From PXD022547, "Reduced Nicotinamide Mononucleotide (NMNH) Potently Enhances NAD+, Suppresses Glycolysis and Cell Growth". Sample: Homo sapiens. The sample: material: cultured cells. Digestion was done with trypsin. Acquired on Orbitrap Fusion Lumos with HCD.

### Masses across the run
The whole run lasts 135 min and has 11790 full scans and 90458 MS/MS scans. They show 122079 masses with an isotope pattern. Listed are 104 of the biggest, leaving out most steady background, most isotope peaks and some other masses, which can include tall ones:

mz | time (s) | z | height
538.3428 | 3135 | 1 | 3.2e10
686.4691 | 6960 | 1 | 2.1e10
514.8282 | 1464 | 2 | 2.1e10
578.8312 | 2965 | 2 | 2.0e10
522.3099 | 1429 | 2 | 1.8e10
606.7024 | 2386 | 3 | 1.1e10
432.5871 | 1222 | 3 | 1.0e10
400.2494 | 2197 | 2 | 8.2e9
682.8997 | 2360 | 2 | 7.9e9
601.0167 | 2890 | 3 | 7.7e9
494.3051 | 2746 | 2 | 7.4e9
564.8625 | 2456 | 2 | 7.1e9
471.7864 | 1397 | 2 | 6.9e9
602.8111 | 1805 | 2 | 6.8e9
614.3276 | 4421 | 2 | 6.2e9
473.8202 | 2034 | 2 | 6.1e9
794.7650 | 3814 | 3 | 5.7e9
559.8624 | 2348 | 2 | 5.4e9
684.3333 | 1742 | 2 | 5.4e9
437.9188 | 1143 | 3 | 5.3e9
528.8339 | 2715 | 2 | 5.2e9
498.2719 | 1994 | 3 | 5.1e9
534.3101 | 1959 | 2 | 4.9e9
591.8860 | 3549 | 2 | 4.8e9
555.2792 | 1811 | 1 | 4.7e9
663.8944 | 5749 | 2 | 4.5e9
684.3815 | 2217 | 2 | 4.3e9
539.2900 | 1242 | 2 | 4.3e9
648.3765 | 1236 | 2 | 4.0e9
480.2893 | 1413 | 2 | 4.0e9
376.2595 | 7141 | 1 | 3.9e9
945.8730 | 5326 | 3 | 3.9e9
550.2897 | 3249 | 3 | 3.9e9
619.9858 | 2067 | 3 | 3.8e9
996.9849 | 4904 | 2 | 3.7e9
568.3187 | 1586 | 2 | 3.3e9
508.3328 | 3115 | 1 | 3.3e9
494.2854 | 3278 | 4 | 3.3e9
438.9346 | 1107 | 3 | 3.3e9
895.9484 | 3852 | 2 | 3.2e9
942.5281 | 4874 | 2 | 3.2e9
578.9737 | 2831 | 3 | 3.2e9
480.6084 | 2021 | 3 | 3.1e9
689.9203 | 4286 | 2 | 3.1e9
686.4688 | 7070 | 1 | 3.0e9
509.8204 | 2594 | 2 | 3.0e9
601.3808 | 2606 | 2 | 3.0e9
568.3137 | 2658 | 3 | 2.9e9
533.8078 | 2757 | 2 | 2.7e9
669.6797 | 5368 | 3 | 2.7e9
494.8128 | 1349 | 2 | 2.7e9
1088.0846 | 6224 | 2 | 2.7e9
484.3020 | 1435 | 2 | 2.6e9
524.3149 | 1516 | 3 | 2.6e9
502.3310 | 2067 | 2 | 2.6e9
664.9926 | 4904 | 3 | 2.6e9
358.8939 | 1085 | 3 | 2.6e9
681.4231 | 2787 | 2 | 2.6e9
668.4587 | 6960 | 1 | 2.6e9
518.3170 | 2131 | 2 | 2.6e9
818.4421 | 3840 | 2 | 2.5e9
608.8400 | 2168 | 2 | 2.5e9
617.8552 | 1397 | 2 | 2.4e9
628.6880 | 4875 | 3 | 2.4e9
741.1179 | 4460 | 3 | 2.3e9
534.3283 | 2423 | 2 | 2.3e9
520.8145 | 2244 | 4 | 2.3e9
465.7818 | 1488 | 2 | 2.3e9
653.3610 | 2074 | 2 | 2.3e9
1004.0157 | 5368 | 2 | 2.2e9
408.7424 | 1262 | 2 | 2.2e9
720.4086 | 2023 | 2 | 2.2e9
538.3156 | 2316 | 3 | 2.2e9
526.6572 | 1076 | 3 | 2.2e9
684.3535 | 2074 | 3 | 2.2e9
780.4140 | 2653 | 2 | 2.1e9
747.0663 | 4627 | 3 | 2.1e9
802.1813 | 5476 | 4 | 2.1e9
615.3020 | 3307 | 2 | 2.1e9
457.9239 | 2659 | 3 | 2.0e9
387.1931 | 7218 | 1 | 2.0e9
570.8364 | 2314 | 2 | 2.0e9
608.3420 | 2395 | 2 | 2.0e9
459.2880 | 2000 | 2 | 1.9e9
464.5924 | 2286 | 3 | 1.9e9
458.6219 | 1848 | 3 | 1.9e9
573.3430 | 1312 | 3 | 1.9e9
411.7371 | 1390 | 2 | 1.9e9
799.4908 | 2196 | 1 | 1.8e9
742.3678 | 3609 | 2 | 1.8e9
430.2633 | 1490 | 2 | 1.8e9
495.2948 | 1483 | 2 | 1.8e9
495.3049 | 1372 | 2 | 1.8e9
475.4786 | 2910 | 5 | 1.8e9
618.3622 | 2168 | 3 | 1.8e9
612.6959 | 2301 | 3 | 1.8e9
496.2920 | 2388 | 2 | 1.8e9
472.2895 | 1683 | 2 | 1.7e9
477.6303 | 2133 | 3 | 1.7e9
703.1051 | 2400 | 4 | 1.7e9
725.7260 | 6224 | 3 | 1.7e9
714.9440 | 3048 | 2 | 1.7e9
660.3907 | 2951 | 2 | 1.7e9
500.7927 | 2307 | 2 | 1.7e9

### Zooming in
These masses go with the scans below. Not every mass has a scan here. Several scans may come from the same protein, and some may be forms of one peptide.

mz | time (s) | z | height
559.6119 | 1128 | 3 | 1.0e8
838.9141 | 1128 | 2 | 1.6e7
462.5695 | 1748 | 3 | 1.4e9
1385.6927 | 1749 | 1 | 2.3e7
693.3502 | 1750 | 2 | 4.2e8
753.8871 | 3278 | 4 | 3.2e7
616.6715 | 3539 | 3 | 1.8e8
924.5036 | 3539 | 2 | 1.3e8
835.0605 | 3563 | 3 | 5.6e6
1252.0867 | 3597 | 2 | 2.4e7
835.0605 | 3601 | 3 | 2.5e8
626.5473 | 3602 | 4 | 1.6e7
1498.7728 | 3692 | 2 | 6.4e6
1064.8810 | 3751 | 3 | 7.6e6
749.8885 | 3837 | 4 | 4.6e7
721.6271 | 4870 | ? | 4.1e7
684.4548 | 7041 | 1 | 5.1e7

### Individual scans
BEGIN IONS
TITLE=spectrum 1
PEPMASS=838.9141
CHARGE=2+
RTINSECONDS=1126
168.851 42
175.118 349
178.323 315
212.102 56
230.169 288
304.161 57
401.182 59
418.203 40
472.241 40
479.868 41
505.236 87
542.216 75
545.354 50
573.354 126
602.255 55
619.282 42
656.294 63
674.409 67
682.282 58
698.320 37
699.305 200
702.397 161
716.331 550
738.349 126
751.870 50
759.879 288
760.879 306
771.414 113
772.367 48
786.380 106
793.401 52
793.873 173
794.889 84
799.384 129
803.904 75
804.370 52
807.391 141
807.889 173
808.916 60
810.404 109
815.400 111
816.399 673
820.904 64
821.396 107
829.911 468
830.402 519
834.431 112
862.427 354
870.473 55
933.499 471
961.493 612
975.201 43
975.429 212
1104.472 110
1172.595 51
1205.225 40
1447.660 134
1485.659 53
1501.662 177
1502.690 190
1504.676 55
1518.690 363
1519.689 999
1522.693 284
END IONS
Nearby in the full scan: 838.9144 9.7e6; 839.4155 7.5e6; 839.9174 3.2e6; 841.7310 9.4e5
Peak assignments:
m/z 175.12: y1+
m/z 304.16: y2+
m/z 418.20: y3+
m/z 505.24: y4+
m/z 619.28: y5+
m/z 716.33: y6+
m/z 815.40: y7+
m/z 975.43: y8+
m/z 1104.47: y9+
m/z 759.88: y11++
m/z 810.40: y12++
m/z 573.35: b4+
m/z 702.40: b5+
m/z 862.43: b6+
m/z 961.49: b7+
m/z 1172.60: b9+
m/z 401.18: y3-NH3+
m/z 602.26: y5-NH3+
m/z 698.32: y6-H2O+
m/z 699.31: y6-NH3+
m/z 472.24: b7-H2O++
m/z 834.43: a6+
m/z 933.50: a7+
m/z 829.91: p-H2O++
m/z 830.40: p-NH3++
m/z 212.10: internal PN
m/z 542.22: internal PNSNE
m/z 230.17: cleaved tag
Call: GTGK(tmt)EC(cam)VPNSNER
Match confidence: confident
Not ruled out: none

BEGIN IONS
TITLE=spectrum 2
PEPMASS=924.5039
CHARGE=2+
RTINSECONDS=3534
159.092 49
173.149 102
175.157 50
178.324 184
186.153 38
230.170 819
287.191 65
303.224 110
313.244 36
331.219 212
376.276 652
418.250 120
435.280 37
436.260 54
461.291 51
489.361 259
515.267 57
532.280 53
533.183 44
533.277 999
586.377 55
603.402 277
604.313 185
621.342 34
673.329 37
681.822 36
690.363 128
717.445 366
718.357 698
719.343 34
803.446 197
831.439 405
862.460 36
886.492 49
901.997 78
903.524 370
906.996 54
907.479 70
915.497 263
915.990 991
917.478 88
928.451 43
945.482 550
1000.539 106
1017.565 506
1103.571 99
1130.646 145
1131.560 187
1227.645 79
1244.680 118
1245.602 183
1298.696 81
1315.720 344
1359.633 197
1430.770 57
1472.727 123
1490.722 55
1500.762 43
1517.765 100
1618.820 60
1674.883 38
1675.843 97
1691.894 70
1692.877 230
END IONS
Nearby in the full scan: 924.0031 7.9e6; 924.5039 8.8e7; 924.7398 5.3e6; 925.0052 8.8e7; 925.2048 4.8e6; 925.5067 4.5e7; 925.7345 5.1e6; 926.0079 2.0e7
Peak assignments:
m/z 376.28: y1+
m/z 489.36: y2+
m/z 603.40: y3+
m/z 717.45: y4+
m/z 903.52: y5+
m/z 1017.57: y6+
m/z 1130.65: y7+
m/z 1244.68: y8+
m/z 1315.72: y9+
m/z 1430.77: y10+
m/z 331.22: b1+
m/z 418.25: b2+
m/z 533.28: b3+
m/z 604.31: b4+
m/z 718.36: b5+
m/z 831.44: b6+
m/z 945.48: b7+
m/z 1131.56: b8+
m/z 1245.60: b9+
m/z 1359.63: b10+
m/z 1472.73: b11+
m/z 586.38: y3-NH3+
m/z 886.49: y5-NH3+
m/z 1000.54: y6-NH3+
m/z 1298.70: y9-NH3+
m/z 1500.76: y11-NH3+
m/z 515.27: b3-H2O+
m/z 928.45: b7-NH3+
m/z 303.22: a1+
m/z 690.36: a5+
m/z 803.45: a6+
m/z 1103.57: a8+
m/z 915.50: p-H2O++
m/z 915.99: p-NH3++
m/z 159.09: Imm-W
m/z 230.17: cleaved tag
Call: (tmt)-TSDANINWNNLK(tmt)
Match confidence: confident
Not ruled out: none

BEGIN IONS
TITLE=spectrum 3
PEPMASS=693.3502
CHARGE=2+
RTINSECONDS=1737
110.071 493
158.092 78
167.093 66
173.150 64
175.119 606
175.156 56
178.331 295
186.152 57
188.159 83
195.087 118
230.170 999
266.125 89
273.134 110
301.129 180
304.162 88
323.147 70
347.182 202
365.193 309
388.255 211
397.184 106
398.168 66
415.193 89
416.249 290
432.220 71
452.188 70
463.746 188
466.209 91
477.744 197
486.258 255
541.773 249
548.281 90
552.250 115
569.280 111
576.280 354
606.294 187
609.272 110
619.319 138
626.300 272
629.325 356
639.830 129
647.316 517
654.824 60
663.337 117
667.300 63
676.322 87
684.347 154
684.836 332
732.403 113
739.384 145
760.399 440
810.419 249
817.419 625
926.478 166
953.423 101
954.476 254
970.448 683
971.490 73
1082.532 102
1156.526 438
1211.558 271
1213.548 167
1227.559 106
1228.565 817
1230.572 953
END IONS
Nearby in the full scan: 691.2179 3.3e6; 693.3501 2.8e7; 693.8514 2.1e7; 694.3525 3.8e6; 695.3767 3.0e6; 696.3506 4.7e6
Peak assignments:
m/z 175.12: y1+
m/z 304.16: y2+
m/z 432.22: y3+
m/z 569.28: y4+
m/z 626.30: y5+
m/z 739.38: y6+
m/z 810.42: y7+
m/z 970.45: y8+
m/z 416.25: b1+
m/z 576.28: b2+
m/z 647.32: b3+
m/z 760.40: b4+
m/z 817.42: b5+
m/z 954.48: b6+
m/z 477.74: b6++
m/z 1082.53: b7+
m/z 541.77: b7++
m/z 606.29: b8++
m/z 158.09: y1-NH3+
m/z 415.19: y3-NH3+
m/z 552.25: y4-NH3+
m/z 609.27: y5-NH3+
m/z 953.42: y8-NH3+
m/z 388.26: a1+
m/z 548.28: a2+
m/z 619.32: a3+
m/z 732.40: a4+
m/z 684.35: p-H2O++
m/z 684.84: p-NH3++
m/z 167.09: internal GH-CO
m/z 195.09: internal GH
m/z 266.13: internal HQ
m/z 323.15: internal GHQ
m/z 452.19: internal GHQE
m/z 110.07: Imm-H
m/z 230.17: cleaved tag
Call: (tmt)-WC(cam)AIGHQER
Match confidence: confident
Not ruled out: none

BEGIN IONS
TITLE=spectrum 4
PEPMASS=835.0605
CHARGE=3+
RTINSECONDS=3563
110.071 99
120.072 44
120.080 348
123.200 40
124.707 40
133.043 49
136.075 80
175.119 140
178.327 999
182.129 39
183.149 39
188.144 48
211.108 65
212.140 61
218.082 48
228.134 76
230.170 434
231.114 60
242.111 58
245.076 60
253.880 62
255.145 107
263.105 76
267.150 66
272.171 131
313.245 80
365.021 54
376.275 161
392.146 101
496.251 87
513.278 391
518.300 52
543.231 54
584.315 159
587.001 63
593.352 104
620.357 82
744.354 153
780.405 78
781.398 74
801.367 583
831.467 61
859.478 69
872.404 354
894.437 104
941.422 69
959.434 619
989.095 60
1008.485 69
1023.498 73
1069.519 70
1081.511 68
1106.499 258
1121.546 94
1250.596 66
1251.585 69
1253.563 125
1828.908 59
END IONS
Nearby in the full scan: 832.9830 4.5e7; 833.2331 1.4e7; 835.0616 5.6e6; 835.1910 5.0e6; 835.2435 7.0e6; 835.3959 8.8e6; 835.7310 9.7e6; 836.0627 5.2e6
Peak assignments:
m/z 175.12: y1+
m/z 272.17: y2+
m/z 513.28: y5+
m/z 584.32: y6+
m/z 744.35: y7+
m/z 801.37: y8+
m/z 872.40: y9+
m/z 959.43: y10+
m/z 1106.50: y11+
m/z 1253.56: y12+
m/z 1081.51: y17++
m/z 228.13: b2+
m/z 1121.55: b7+
m/z 1250.60: b8+
m/z 255.15: y2-NH3+
m/z 496.25: y5-NH3+
m/z 941.42: y10-H2O+
m/z 211.11: b2-NH3+
m/z 242.11: internal PGS
m/z 245.08: internal DE
m/z 263.11: internal FD
m/z 392.15: internal FDE
m/z 620.36: internal K(tmt)FD
m/z 120.08: Imm-F
m/z 133.04: Imm-C(cam)
m/z 230.17: cleaved tag
Call: INNC(cam)K(tmt)FDEFFSAGC(cam)APGSPR
Match confidence: confident
Not ruled out: none

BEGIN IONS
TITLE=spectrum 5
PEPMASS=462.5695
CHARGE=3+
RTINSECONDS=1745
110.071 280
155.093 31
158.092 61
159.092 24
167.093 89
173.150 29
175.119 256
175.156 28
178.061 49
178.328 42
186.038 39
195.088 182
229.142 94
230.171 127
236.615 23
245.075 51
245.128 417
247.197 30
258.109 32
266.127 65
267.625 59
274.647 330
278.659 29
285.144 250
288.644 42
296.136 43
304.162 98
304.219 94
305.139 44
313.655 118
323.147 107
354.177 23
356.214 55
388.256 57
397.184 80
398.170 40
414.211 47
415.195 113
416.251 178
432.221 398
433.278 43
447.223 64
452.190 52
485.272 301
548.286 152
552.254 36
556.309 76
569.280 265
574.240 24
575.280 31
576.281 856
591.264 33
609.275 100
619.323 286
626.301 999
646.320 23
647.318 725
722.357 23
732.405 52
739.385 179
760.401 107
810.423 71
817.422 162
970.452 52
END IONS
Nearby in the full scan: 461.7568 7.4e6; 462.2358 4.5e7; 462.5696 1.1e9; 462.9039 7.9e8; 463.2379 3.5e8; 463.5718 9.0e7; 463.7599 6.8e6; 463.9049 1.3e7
Same neutral mass as scan 3, in a different charge state and at about the same time. Shared peaks include that scan's y1+, y2+, y3+, y4+, y5+, y6+, y7+ and y8+.
Peak assignments:
m/z 175.12: y1+
m/z 304.16: y2+
m/z 432.22: y3+
m/z 569.28: y4+
m/z 285.14: y4++
m/z 626.30: y5+
m/z 313.66: y5++
m/z 739.39: y6+
m/z 810.42: y7+
m/z 970.45: y8+
m/z 416.25: b1+
m/z 576.28: b2+
m/z 647.32: b3+
m/z 760.40: b4+
m/z 817.42: b5+
m/z 158.09: y1-NH3+
m/z 414.21: y3-H2O+
m/z 415.20: y3-NH3+
m/z 552.25: y4-NH3+
m/z 609.28: y5-NH3+
m/z 305.14: y5-NH3++
m/z 722.36: y6-NH3+
m/z 388.26: a1+
m/z 548.29: a2+
m/z 619.32: a3+
m/z 732.41: a4+
m/z 167.09: internal GH-CO
m/z 195.09: internal GH
m/z 258.11: internal QE
m/z 266.13: internal HQ
m/z 323.15: internal GHQ
m/z 452.19: internal GHQE
m/z 110.07: Imm-H
m/z 159.09: Imm-W
m/z 230.17: cleaved tag
Call: (tmt)-WC(cam)AIGHQER
Match confidence: confident
Not ruled out: none

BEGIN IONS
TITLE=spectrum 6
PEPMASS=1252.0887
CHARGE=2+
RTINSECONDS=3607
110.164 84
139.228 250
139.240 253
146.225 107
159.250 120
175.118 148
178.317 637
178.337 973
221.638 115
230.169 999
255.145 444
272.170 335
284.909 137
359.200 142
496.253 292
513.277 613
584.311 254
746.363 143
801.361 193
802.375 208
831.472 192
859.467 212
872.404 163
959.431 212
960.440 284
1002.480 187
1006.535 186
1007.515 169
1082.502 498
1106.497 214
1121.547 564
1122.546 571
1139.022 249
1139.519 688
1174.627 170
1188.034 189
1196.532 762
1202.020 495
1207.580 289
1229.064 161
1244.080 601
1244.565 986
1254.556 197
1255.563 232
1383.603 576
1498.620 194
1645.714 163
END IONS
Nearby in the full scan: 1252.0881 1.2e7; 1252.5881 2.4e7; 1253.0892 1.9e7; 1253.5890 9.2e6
Same neutral mass as scan 4, in a different charge state. Recurring here: that scan's y1+, y2+, y5+, y6+, y8+, y9+, y10+ and y11+.
Peak assignments:
m/z 175.12: y1+
m/z 272.17: y2+
m/z 359.20: y3+
m/z 513.28: y5+
m/z 584.31: y6+
m/z 801.36: y8+
m/z 872.40: y9+
m/z 959.43: y10+
m/z 1106.50: y11+
m/z 859.47: b5+
m/z 1006.54: b6+
m/z 1121.55: b7+
m/z 960.44: b14++
m/z 255.15: y2-NH3+
m/z 496.25: y5-NH3+
m/z 831.47: a5+
m/z 230.17: cleaved tag
m/z 1122.55: b7+ isotope
Call: INNC(cam)K(tmt)FDEFFSAGC(cam)APGSPR
Match confidence: confident
Not ruled out: none

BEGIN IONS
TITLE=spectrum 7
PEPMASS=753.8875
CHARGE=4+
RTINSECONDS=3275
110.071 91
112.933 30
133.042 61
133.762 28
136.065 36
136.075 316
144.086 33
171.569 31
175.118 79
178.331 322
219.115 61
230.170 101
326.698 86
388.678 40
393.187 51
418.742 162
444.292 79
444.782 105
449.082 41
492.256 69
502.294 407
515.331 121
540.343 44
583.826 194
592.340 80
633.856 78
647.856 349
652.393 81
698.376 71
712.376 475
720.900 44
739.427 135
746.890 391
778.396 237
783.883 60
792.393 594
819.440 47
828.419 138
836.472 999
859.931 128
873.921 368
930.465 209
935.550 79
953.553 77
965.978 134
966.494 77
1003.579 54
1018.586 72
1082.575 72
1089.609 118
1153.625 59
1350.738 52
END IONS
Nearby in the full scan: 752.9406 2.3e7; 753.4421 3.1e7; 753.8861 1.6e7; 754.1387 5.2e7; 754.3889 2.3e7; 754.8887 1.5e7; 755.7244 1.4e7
Peak assignments:
m/z 175.12: y1+
m/z 444.29: y4+
m/z 515.33: y5+
m/z 652.39: y6+
m/z 326.70: y6++
m/z 739.43: y7+
m/z 836.47: y8+
m/z 418.74: y8++
m/z 935.55: y9+
m/z 1082.58: y10+
m/z 1153.63: y11+
m/z 633.86: y12++
m/z 859.93: y15++
m/z 444.78: b4++
m/z 1003.58: b5+
m/z 502.29: b5++
m/z 583.83: b6++
m/z 647.86: b7++
m/z 712.38: b8++
m/z 792.39: b9++
m/z 873.92: b10++
m/z 930.47: b11++
m/z 965.98: b12++
m/z 819.44: y8-NH3+
m/z 1018.59: y10-CH4SO+
m/z 1089.61: y11-CH4SO+
m/z 783.88: b9-NH3++
m/z 393.19: internal PSHA
m/z 492.26: internal PSHAV
m/z 110.07: Imm-H
m/z 133.04: Imm-C(cam)
m/z 136.08: Imm-Y
m/z 230.17: cleaved tag
Call: (tmt)-K(tmt)SVDDYQEC(cam)YLAM(ox)VPSHAVVAR
Match confidence: confident
Not ruled out: none

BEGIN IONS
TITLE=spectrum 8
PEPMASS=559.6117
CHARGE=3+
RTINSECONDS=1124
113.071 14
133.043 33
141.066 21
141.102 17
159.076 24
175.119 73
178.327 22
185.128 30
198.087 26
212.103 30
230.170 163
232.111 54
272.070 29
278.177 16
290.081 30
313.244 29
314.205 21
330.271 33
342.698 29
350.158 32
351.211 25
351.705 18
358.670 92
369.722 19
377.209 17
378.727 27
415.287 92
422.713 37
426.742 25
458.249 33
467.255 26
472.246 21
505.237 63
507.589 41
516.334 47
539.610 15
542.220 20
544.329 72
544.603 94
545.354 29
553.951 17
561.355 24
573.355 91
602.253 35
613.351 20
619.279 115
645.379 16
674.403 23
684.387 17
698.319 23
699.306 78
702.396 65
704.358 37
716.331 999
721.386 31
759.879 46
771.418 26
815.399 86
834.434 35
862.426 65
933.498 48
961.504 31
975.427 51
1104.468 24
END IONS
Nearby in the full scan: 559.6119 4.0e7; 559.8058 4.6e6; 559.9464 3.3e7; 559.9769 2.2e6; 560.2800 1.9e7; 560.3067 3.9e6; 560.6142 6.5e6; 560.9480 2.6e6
The same neutral mass as scan 1, in a different charge state and at about the same time. Shared peaks include scan 1's y1+, y4+, y5+, y6+, y7+, y8+, y9+ and y11++.
Peak assignments:
m/z 175.12: y1+
m/z 505.24: y4+
m/z 619.28: y5+
m/z 716.33: y6+
m/z 358.67: y6++
m/z 815.40: y7+
m/z 975.43: y8+
m/z 1104.47: y9+
m/z 759.88: y11++
m/z 159.08: b2+
m/z 573.36: b4+
m/z 702.40: b5+
m/z 351.71: b5++
m/z 862.43: b6+
m/z 961.50: b7+
m/z 602.25: y5-NH3+
m/z 698.32: y6-H2O+
m/z 699.31: y6-NH3+
m/z 350.16: y6-NH3++
m/z 141.07: b2-H2O+
m/z 198.09: b3-H2O+
m/z 278.18: b4-H2O++
m/z 684.39: b5-H2O+
m/z 342.70: b5-H2O++
m/z 422.71: b6-H2O++
m/z 472.25: b7-H2O++
m/z 674.40: a5+
m/z 834.43: a6+
m/z 933.50: a7+
m/z 212.10: internal PN
m/z 272.07: internal EC(cam)-H2O
m/z 290.08: internal EC(cam)
m/z 415.29: internal GK(tmt)
m/z 516.33: internal TGK(tmt)
m/z 542.22: internal PNSNE
m/z 544.33: internal GK(tmt)E
m/z 645.38: internal TGK(tmt)E
m/z 704.36: internal GK(tmt)EC(cam)
m/z 133.04: Imm-C(cam)
m/z 230.17: cleaved tag
Call: GTGK(tmt)EC(cam)VPNSNER
Match confidence: confident
Not ruled out: none

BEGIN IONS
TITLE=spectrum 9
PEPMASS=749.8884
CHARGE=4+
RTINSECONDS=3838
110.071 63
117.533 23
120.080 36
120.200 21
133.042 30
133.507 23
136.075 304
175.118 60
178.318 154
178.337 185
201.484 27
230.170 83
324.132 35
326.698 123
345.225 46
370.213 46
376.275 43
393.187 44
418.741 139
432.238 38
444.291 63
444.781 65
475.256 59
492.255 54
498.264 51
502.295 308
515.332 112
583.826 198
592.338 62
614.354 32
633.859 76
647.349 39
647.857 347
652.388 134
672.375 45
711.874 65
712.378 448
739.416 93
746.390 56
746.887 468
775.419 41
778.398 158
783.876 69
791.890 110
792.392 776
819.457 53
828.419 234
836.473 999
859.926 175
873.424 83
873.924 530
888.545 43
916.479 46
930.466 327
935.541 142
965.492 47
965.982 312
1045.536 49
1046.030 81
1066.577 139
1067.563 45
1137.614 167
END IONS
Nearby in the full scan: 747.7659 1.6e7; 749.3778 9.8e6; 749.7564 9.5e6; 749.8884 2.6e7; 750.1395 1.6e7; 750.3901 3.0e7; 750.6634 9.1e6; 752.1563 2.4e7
Against scan 7, this peptide measures about 16.00 Da lighter. The peaks in common include scan 7's y4+, y5+, y6+, y6++, y7+, y8+, y8++ and y9+. Shifted by that mass: scan 7's y10+ to 1066.58, y11+ to 1137.61.
Peak assignments:
m/z 175.12: y1+
m/z 345.23: y3+
m/z 444.29: y4+
m/z 515.33: y5+
m/z 652.39: y6+
m/z 326.70: y6++
m/z 739.42: y7+
m/z 370.21: y7++
m/z 836.47: y8+
m/z 418.74: y8++
m/z 935.54: y9+
m/z 1066.58: y10+
m/z 1137.61: y11+
m/z 888.55: b4+
m/z 444.78: b4++
m/z 502.30: b5++
m/z 583.83: b6++
m/z 647.86: b7++
m/z 712.38: b8++
m/z 792.39: b9++
m/z 873.92: b10++
m/z 930.47: b11++
m/z 965.98: b12++
m/z 819.46: y8-NH3+
m/z 778.40: y14-H2O++
m/z 783.88: b9-NH3++
m/z 393.19: internal PSHA
m/z 492.26: internal PSHAV
m/z 110.07: Imm-H
m/z 133.04: Imm-C(cam)
m/z 136.08: Imm-Y
m/z 230.17: cleaved tag
Call: (tmt)-K(tmt)SVDDYQEC(cam)YLAMVPSHAVVAR
Match confidence: confident
Not ruled out: none

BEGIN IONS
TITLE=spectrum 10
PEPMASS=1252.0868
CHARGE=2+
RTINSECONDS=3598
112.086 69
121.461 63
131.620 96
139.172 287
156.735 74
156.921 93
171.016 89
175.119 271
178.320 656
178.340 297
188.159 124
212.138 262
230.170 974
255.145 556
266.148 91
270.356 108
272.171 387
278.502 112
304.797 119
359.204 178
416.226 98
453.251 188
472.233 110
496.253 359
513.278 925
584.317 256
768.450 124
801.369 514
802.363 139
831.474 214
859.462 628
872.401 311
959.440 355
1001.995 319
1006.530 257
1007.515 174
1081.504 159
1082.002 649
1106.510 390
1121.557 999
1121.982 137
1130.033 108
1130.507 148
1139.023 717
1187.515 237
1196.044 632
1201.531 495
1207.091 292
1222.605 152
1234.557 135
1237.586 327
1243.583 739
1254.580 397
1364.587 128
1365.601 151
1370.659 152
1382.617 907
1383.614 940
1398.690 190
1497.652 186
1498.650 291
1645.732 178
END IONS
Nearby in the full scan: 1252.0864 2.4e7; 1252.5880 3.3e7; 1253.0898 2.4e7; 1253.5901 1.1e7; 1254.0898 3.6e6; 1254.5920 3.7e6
Same neutral mass as scan 4, at another charge. Recurring here: that scan's y2+, y5+, y6+, y8+, y9+, y10+, y11+ and y17++.
Peak assignments:
m/z 175.12: y1+
m/z 272.17: y2+
m/z 359.20: y3+
m/z 416.23: y4+
m/z 513.28: y5+
m/z 584.32: y6+
m/z 801.37: y8+
m/z 872.40: y9+
m/z 959.44: y10+
m/z 1106.51: y11+
m/z 1382.62: y13+
m/z 1497.65: y14+
m/z 1081.50: y17++
m/z 859.46: b5+
m/z 1006.53: b6+
m/z 1121.56: b7+
m/z 255.15: y2-NH3+
m/z 496.25: y5-NH3+
m/z 1364.59: y13-H2O+
m/z 1365.60: y13-NH3+
m/z 831.47: a5+
m/z 1243.58: p-NH3++
m/z 112.09: Imm-R-NH3
m/z 230.17: cleaved tag
m/z 1383.61: y13+ isotope
m/z 1498.65: y14+ isotope
Call: INNC(cam)K(tmt)FDEFFSAGC(cam)APGSPR
Match confidence: confident
Not ruled out: none

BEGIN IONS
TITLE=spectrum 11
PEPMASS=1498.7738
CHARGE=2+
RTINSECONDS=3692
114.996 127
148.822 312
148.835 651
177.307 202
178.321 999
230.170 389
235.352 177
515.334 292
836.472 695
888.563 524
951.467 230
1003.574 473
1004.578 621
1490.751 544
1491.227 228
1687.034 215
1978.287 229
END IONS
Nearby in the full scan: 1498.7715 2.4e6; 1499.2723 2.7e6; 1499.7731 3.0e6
Same neutral mass as scan 9, in a different charge state, but 2 min earlier. Shared peaks include that scan's b4+, y5+ and y8+.
Peak assignments:
m/z 515.33: y5+
m/z 836.47: y8+
m/z 888.56: b4+
m/z 1003.57: b5+
m/z 230.17: cleaved tag
Call: (tmt)-K(tmt)SVDDYQEC(cam)YLAMVPSHAVVAR
Match confidence: tentative
Not ruled out: none

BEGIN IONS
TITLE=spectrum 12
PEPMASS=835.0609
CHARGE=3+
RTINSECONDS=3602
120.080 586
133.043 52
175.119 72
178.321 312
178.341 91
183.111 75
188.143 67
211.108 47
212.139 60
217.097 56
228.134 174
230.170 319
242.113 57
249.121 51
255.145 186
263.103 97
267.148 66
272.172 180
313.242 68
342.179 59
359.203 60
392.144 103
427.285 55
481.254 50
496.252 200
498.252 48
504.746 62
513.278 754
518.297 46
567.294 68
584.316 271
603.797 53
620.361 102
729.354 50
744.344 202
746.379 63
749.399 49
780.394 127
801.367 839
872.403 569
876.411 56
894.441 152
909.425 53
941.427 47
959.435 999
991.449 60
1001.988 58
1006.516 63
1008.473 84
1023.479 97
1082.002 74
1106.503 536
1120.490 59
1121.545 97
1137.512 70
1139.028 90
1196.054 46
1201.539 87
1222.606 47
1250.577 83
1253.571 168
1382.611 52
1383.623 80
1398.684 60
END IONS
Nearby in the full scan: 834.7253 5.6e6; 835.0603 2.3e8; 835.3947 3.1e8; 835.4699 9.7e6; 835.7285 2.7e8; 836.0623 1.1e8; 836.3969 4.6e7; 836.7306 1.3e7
Same precursor as scan 4. The peaks in common include that scan's y5+, y6+, y7+, y8+, y9+, y10+, y11+ and y12+.
Peak assignments:
m/z 175.12: y1+
m/z 272.17: y2+
m/z 359.20: y3+
m/z 513.28: y5+
m/z 584.32: y6+
m/z 744.34: y7+
m/z 801.37: y8+
m/z 872.40: y9+
m/z 959.44: y10+
m/z 1106.50: y11+
m/z 1253.57: y12+
m/z 1382.61: y13+
m/z 228.13: b2+
m/z 342.18: b3+
m/z 255.15: y2-NH3+
m/z 496.25: y5-NH3+
m/z 567.29: y6-NH3+
m/z 941.43: y10-H2O+
m/z 211.11: b2-NH3+
m/z 242.11: internal PGS
m/z 263.10: internal FD
m/z 392.14: internal FDE
m/z 518.30: internal C(cam)K(tmt)
m/z 620.36: internal K(tmt)FD
m/z 746.38: internal NNC(cam)K(tmt)
m/z 749.40: internal K(tmt)FDE
m/z 780.39: internal C(cam)K(tmt)FD
m/z 120.08: Imm-F
m/z 133.04: Imm-C(cam)
m/z 230.17: cleaved tag
m/z 1383.62: y13+ isotope
Call: INNC(cam)K(tmt)FDEFFSAGC(cam)APGSPR
Match confidence: confident
Not ruled out: none

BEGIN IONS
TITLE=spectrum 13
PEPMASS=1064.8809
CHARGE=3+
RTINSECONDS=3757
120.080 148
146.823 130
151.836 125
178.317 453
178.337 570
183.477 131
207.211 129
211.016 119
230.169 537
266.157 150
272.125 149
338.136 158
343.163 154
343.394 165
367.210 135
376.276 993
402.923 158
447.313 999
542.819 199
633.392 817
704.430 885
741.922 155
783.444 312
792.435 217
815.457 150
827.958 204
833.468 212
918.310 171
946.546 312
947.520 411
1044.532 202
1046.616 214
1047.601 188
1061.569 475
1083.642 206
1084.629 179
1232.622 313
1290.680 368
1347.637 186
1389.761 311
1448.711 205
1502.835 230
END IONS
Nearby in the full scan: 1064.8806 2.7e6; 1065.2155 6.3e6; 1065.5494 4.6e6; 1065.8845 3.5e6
Peak assignments:
m/z 376.28: y1+
m/z 447.31: y2+
m/z 633.39: y3+
m/z 704.43: y4+
m/z 833.47: y5+
m/z 947.52: y6+
m/z 1232.62: y9+
m/z 1347.64: y10+
m/z 1448.71: y11+
m/z 272.13: b3+
m/z 343.16: b4+
m/z 946.55: b7+
m/z 1061.57: b8+
m/z 1290.68: b10+
m/z 1389.76: b11+
m/z 1502.84: b12+
m/z 815.46: y5-H2O+
m/z 1044.53: y7-NH3+
m/z 120.08: Imm-F
m/z 230.17: cleaved tag
Call: GDVAFVK(tmt)DQTVIQNTDGNNNEAWAK(tmt)
Match confidence: confident
Not ruled out: none

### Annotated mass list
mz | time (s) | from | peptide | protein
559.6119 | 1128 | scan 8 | GTGK(tmt)EC(cam)VPNSNER | TF of Bos taurus, a contaminant
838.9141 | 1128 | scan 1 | GTGK(tmt)EC(cam)VPNSNER | TF of Bos taurus, a contaminant
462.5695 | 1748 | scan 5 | (tmt)-WC(cam)AIGHQER | TF of Bos taurus, a contaminant
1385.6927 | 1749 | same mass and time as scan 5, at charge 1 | (tmt)-WC(cam)AIGHQER | TF of Bos taurus, a contaminant
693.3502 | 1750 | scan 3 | (tmt)-WC(cam)AIGHQER | TF of Bos taurus, a contaminant
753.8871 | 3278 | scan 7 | (tmt)-K(tmt)SVDDYQEC(cam)YLAM(ox)VPSHAVVAR | TF of Bos taurus, a contaminant
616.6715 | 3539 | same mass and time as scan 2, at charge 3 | (tmt)-TSDANINWNNLK(tmt) | TF of Bos taurus, a contaminant
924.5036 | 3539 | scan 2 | (tmt)-TSDANINWNNLK(tmt) | TF of Bos taurus, a contaminant
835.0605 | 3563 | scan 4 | INNC(cam)K(tmt)FDEFFSAGC(cam)APGSPR | TF of Bos taurus, a contaminant
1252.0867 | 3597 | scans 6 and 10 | INNC(cam)K(tmt)FDEFFSAGC(cam)APGSPR | TF of Bos taurus, a contaminant
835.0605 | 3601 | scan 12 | INNC(cam)K(tmt)FDEFFSAGC(cam)APGSPR | TF of Bos taurus, a contaminant
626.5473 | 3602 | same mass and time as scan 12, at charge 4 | INNC(cam)K(tmt)FDEFFSAGC(cam)APGSPR | TF of Bos taurus, a contaminant
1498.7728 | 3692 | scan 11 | (tmt)-K(tmt)SVDDYQEC(cam)YLAMVPSHAVVAR (uncertain) | TF of Bos taurus, a contaminant, if the peptide is right
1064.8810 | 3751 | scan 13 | GDVAFVK(tmt)DQTVIQNTDGNNNEAWAK(tmt) | TF of Bos taurus, a contaminant
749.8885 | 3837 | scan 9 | (tmt)-K(tmt)SVDDYQEC(cam)YLAMVPSHAVVAR | TF of Bos taurus, a contaminant
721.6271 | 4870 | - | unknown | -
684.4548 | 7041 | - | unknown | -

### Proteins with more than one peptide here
- Scans 1, 2, 3, 4, 5, 6, 7, 8, 9, 10, 12 and 13: 6 peptides of Serotransferrin (TF, Q29443, Bos taurus), a common contaminant. These scans cover residues 256-277, 366-374, 457-468, 494-513, 527-539 and 554-578 of its 704 residues. Scan 11 may belong here too.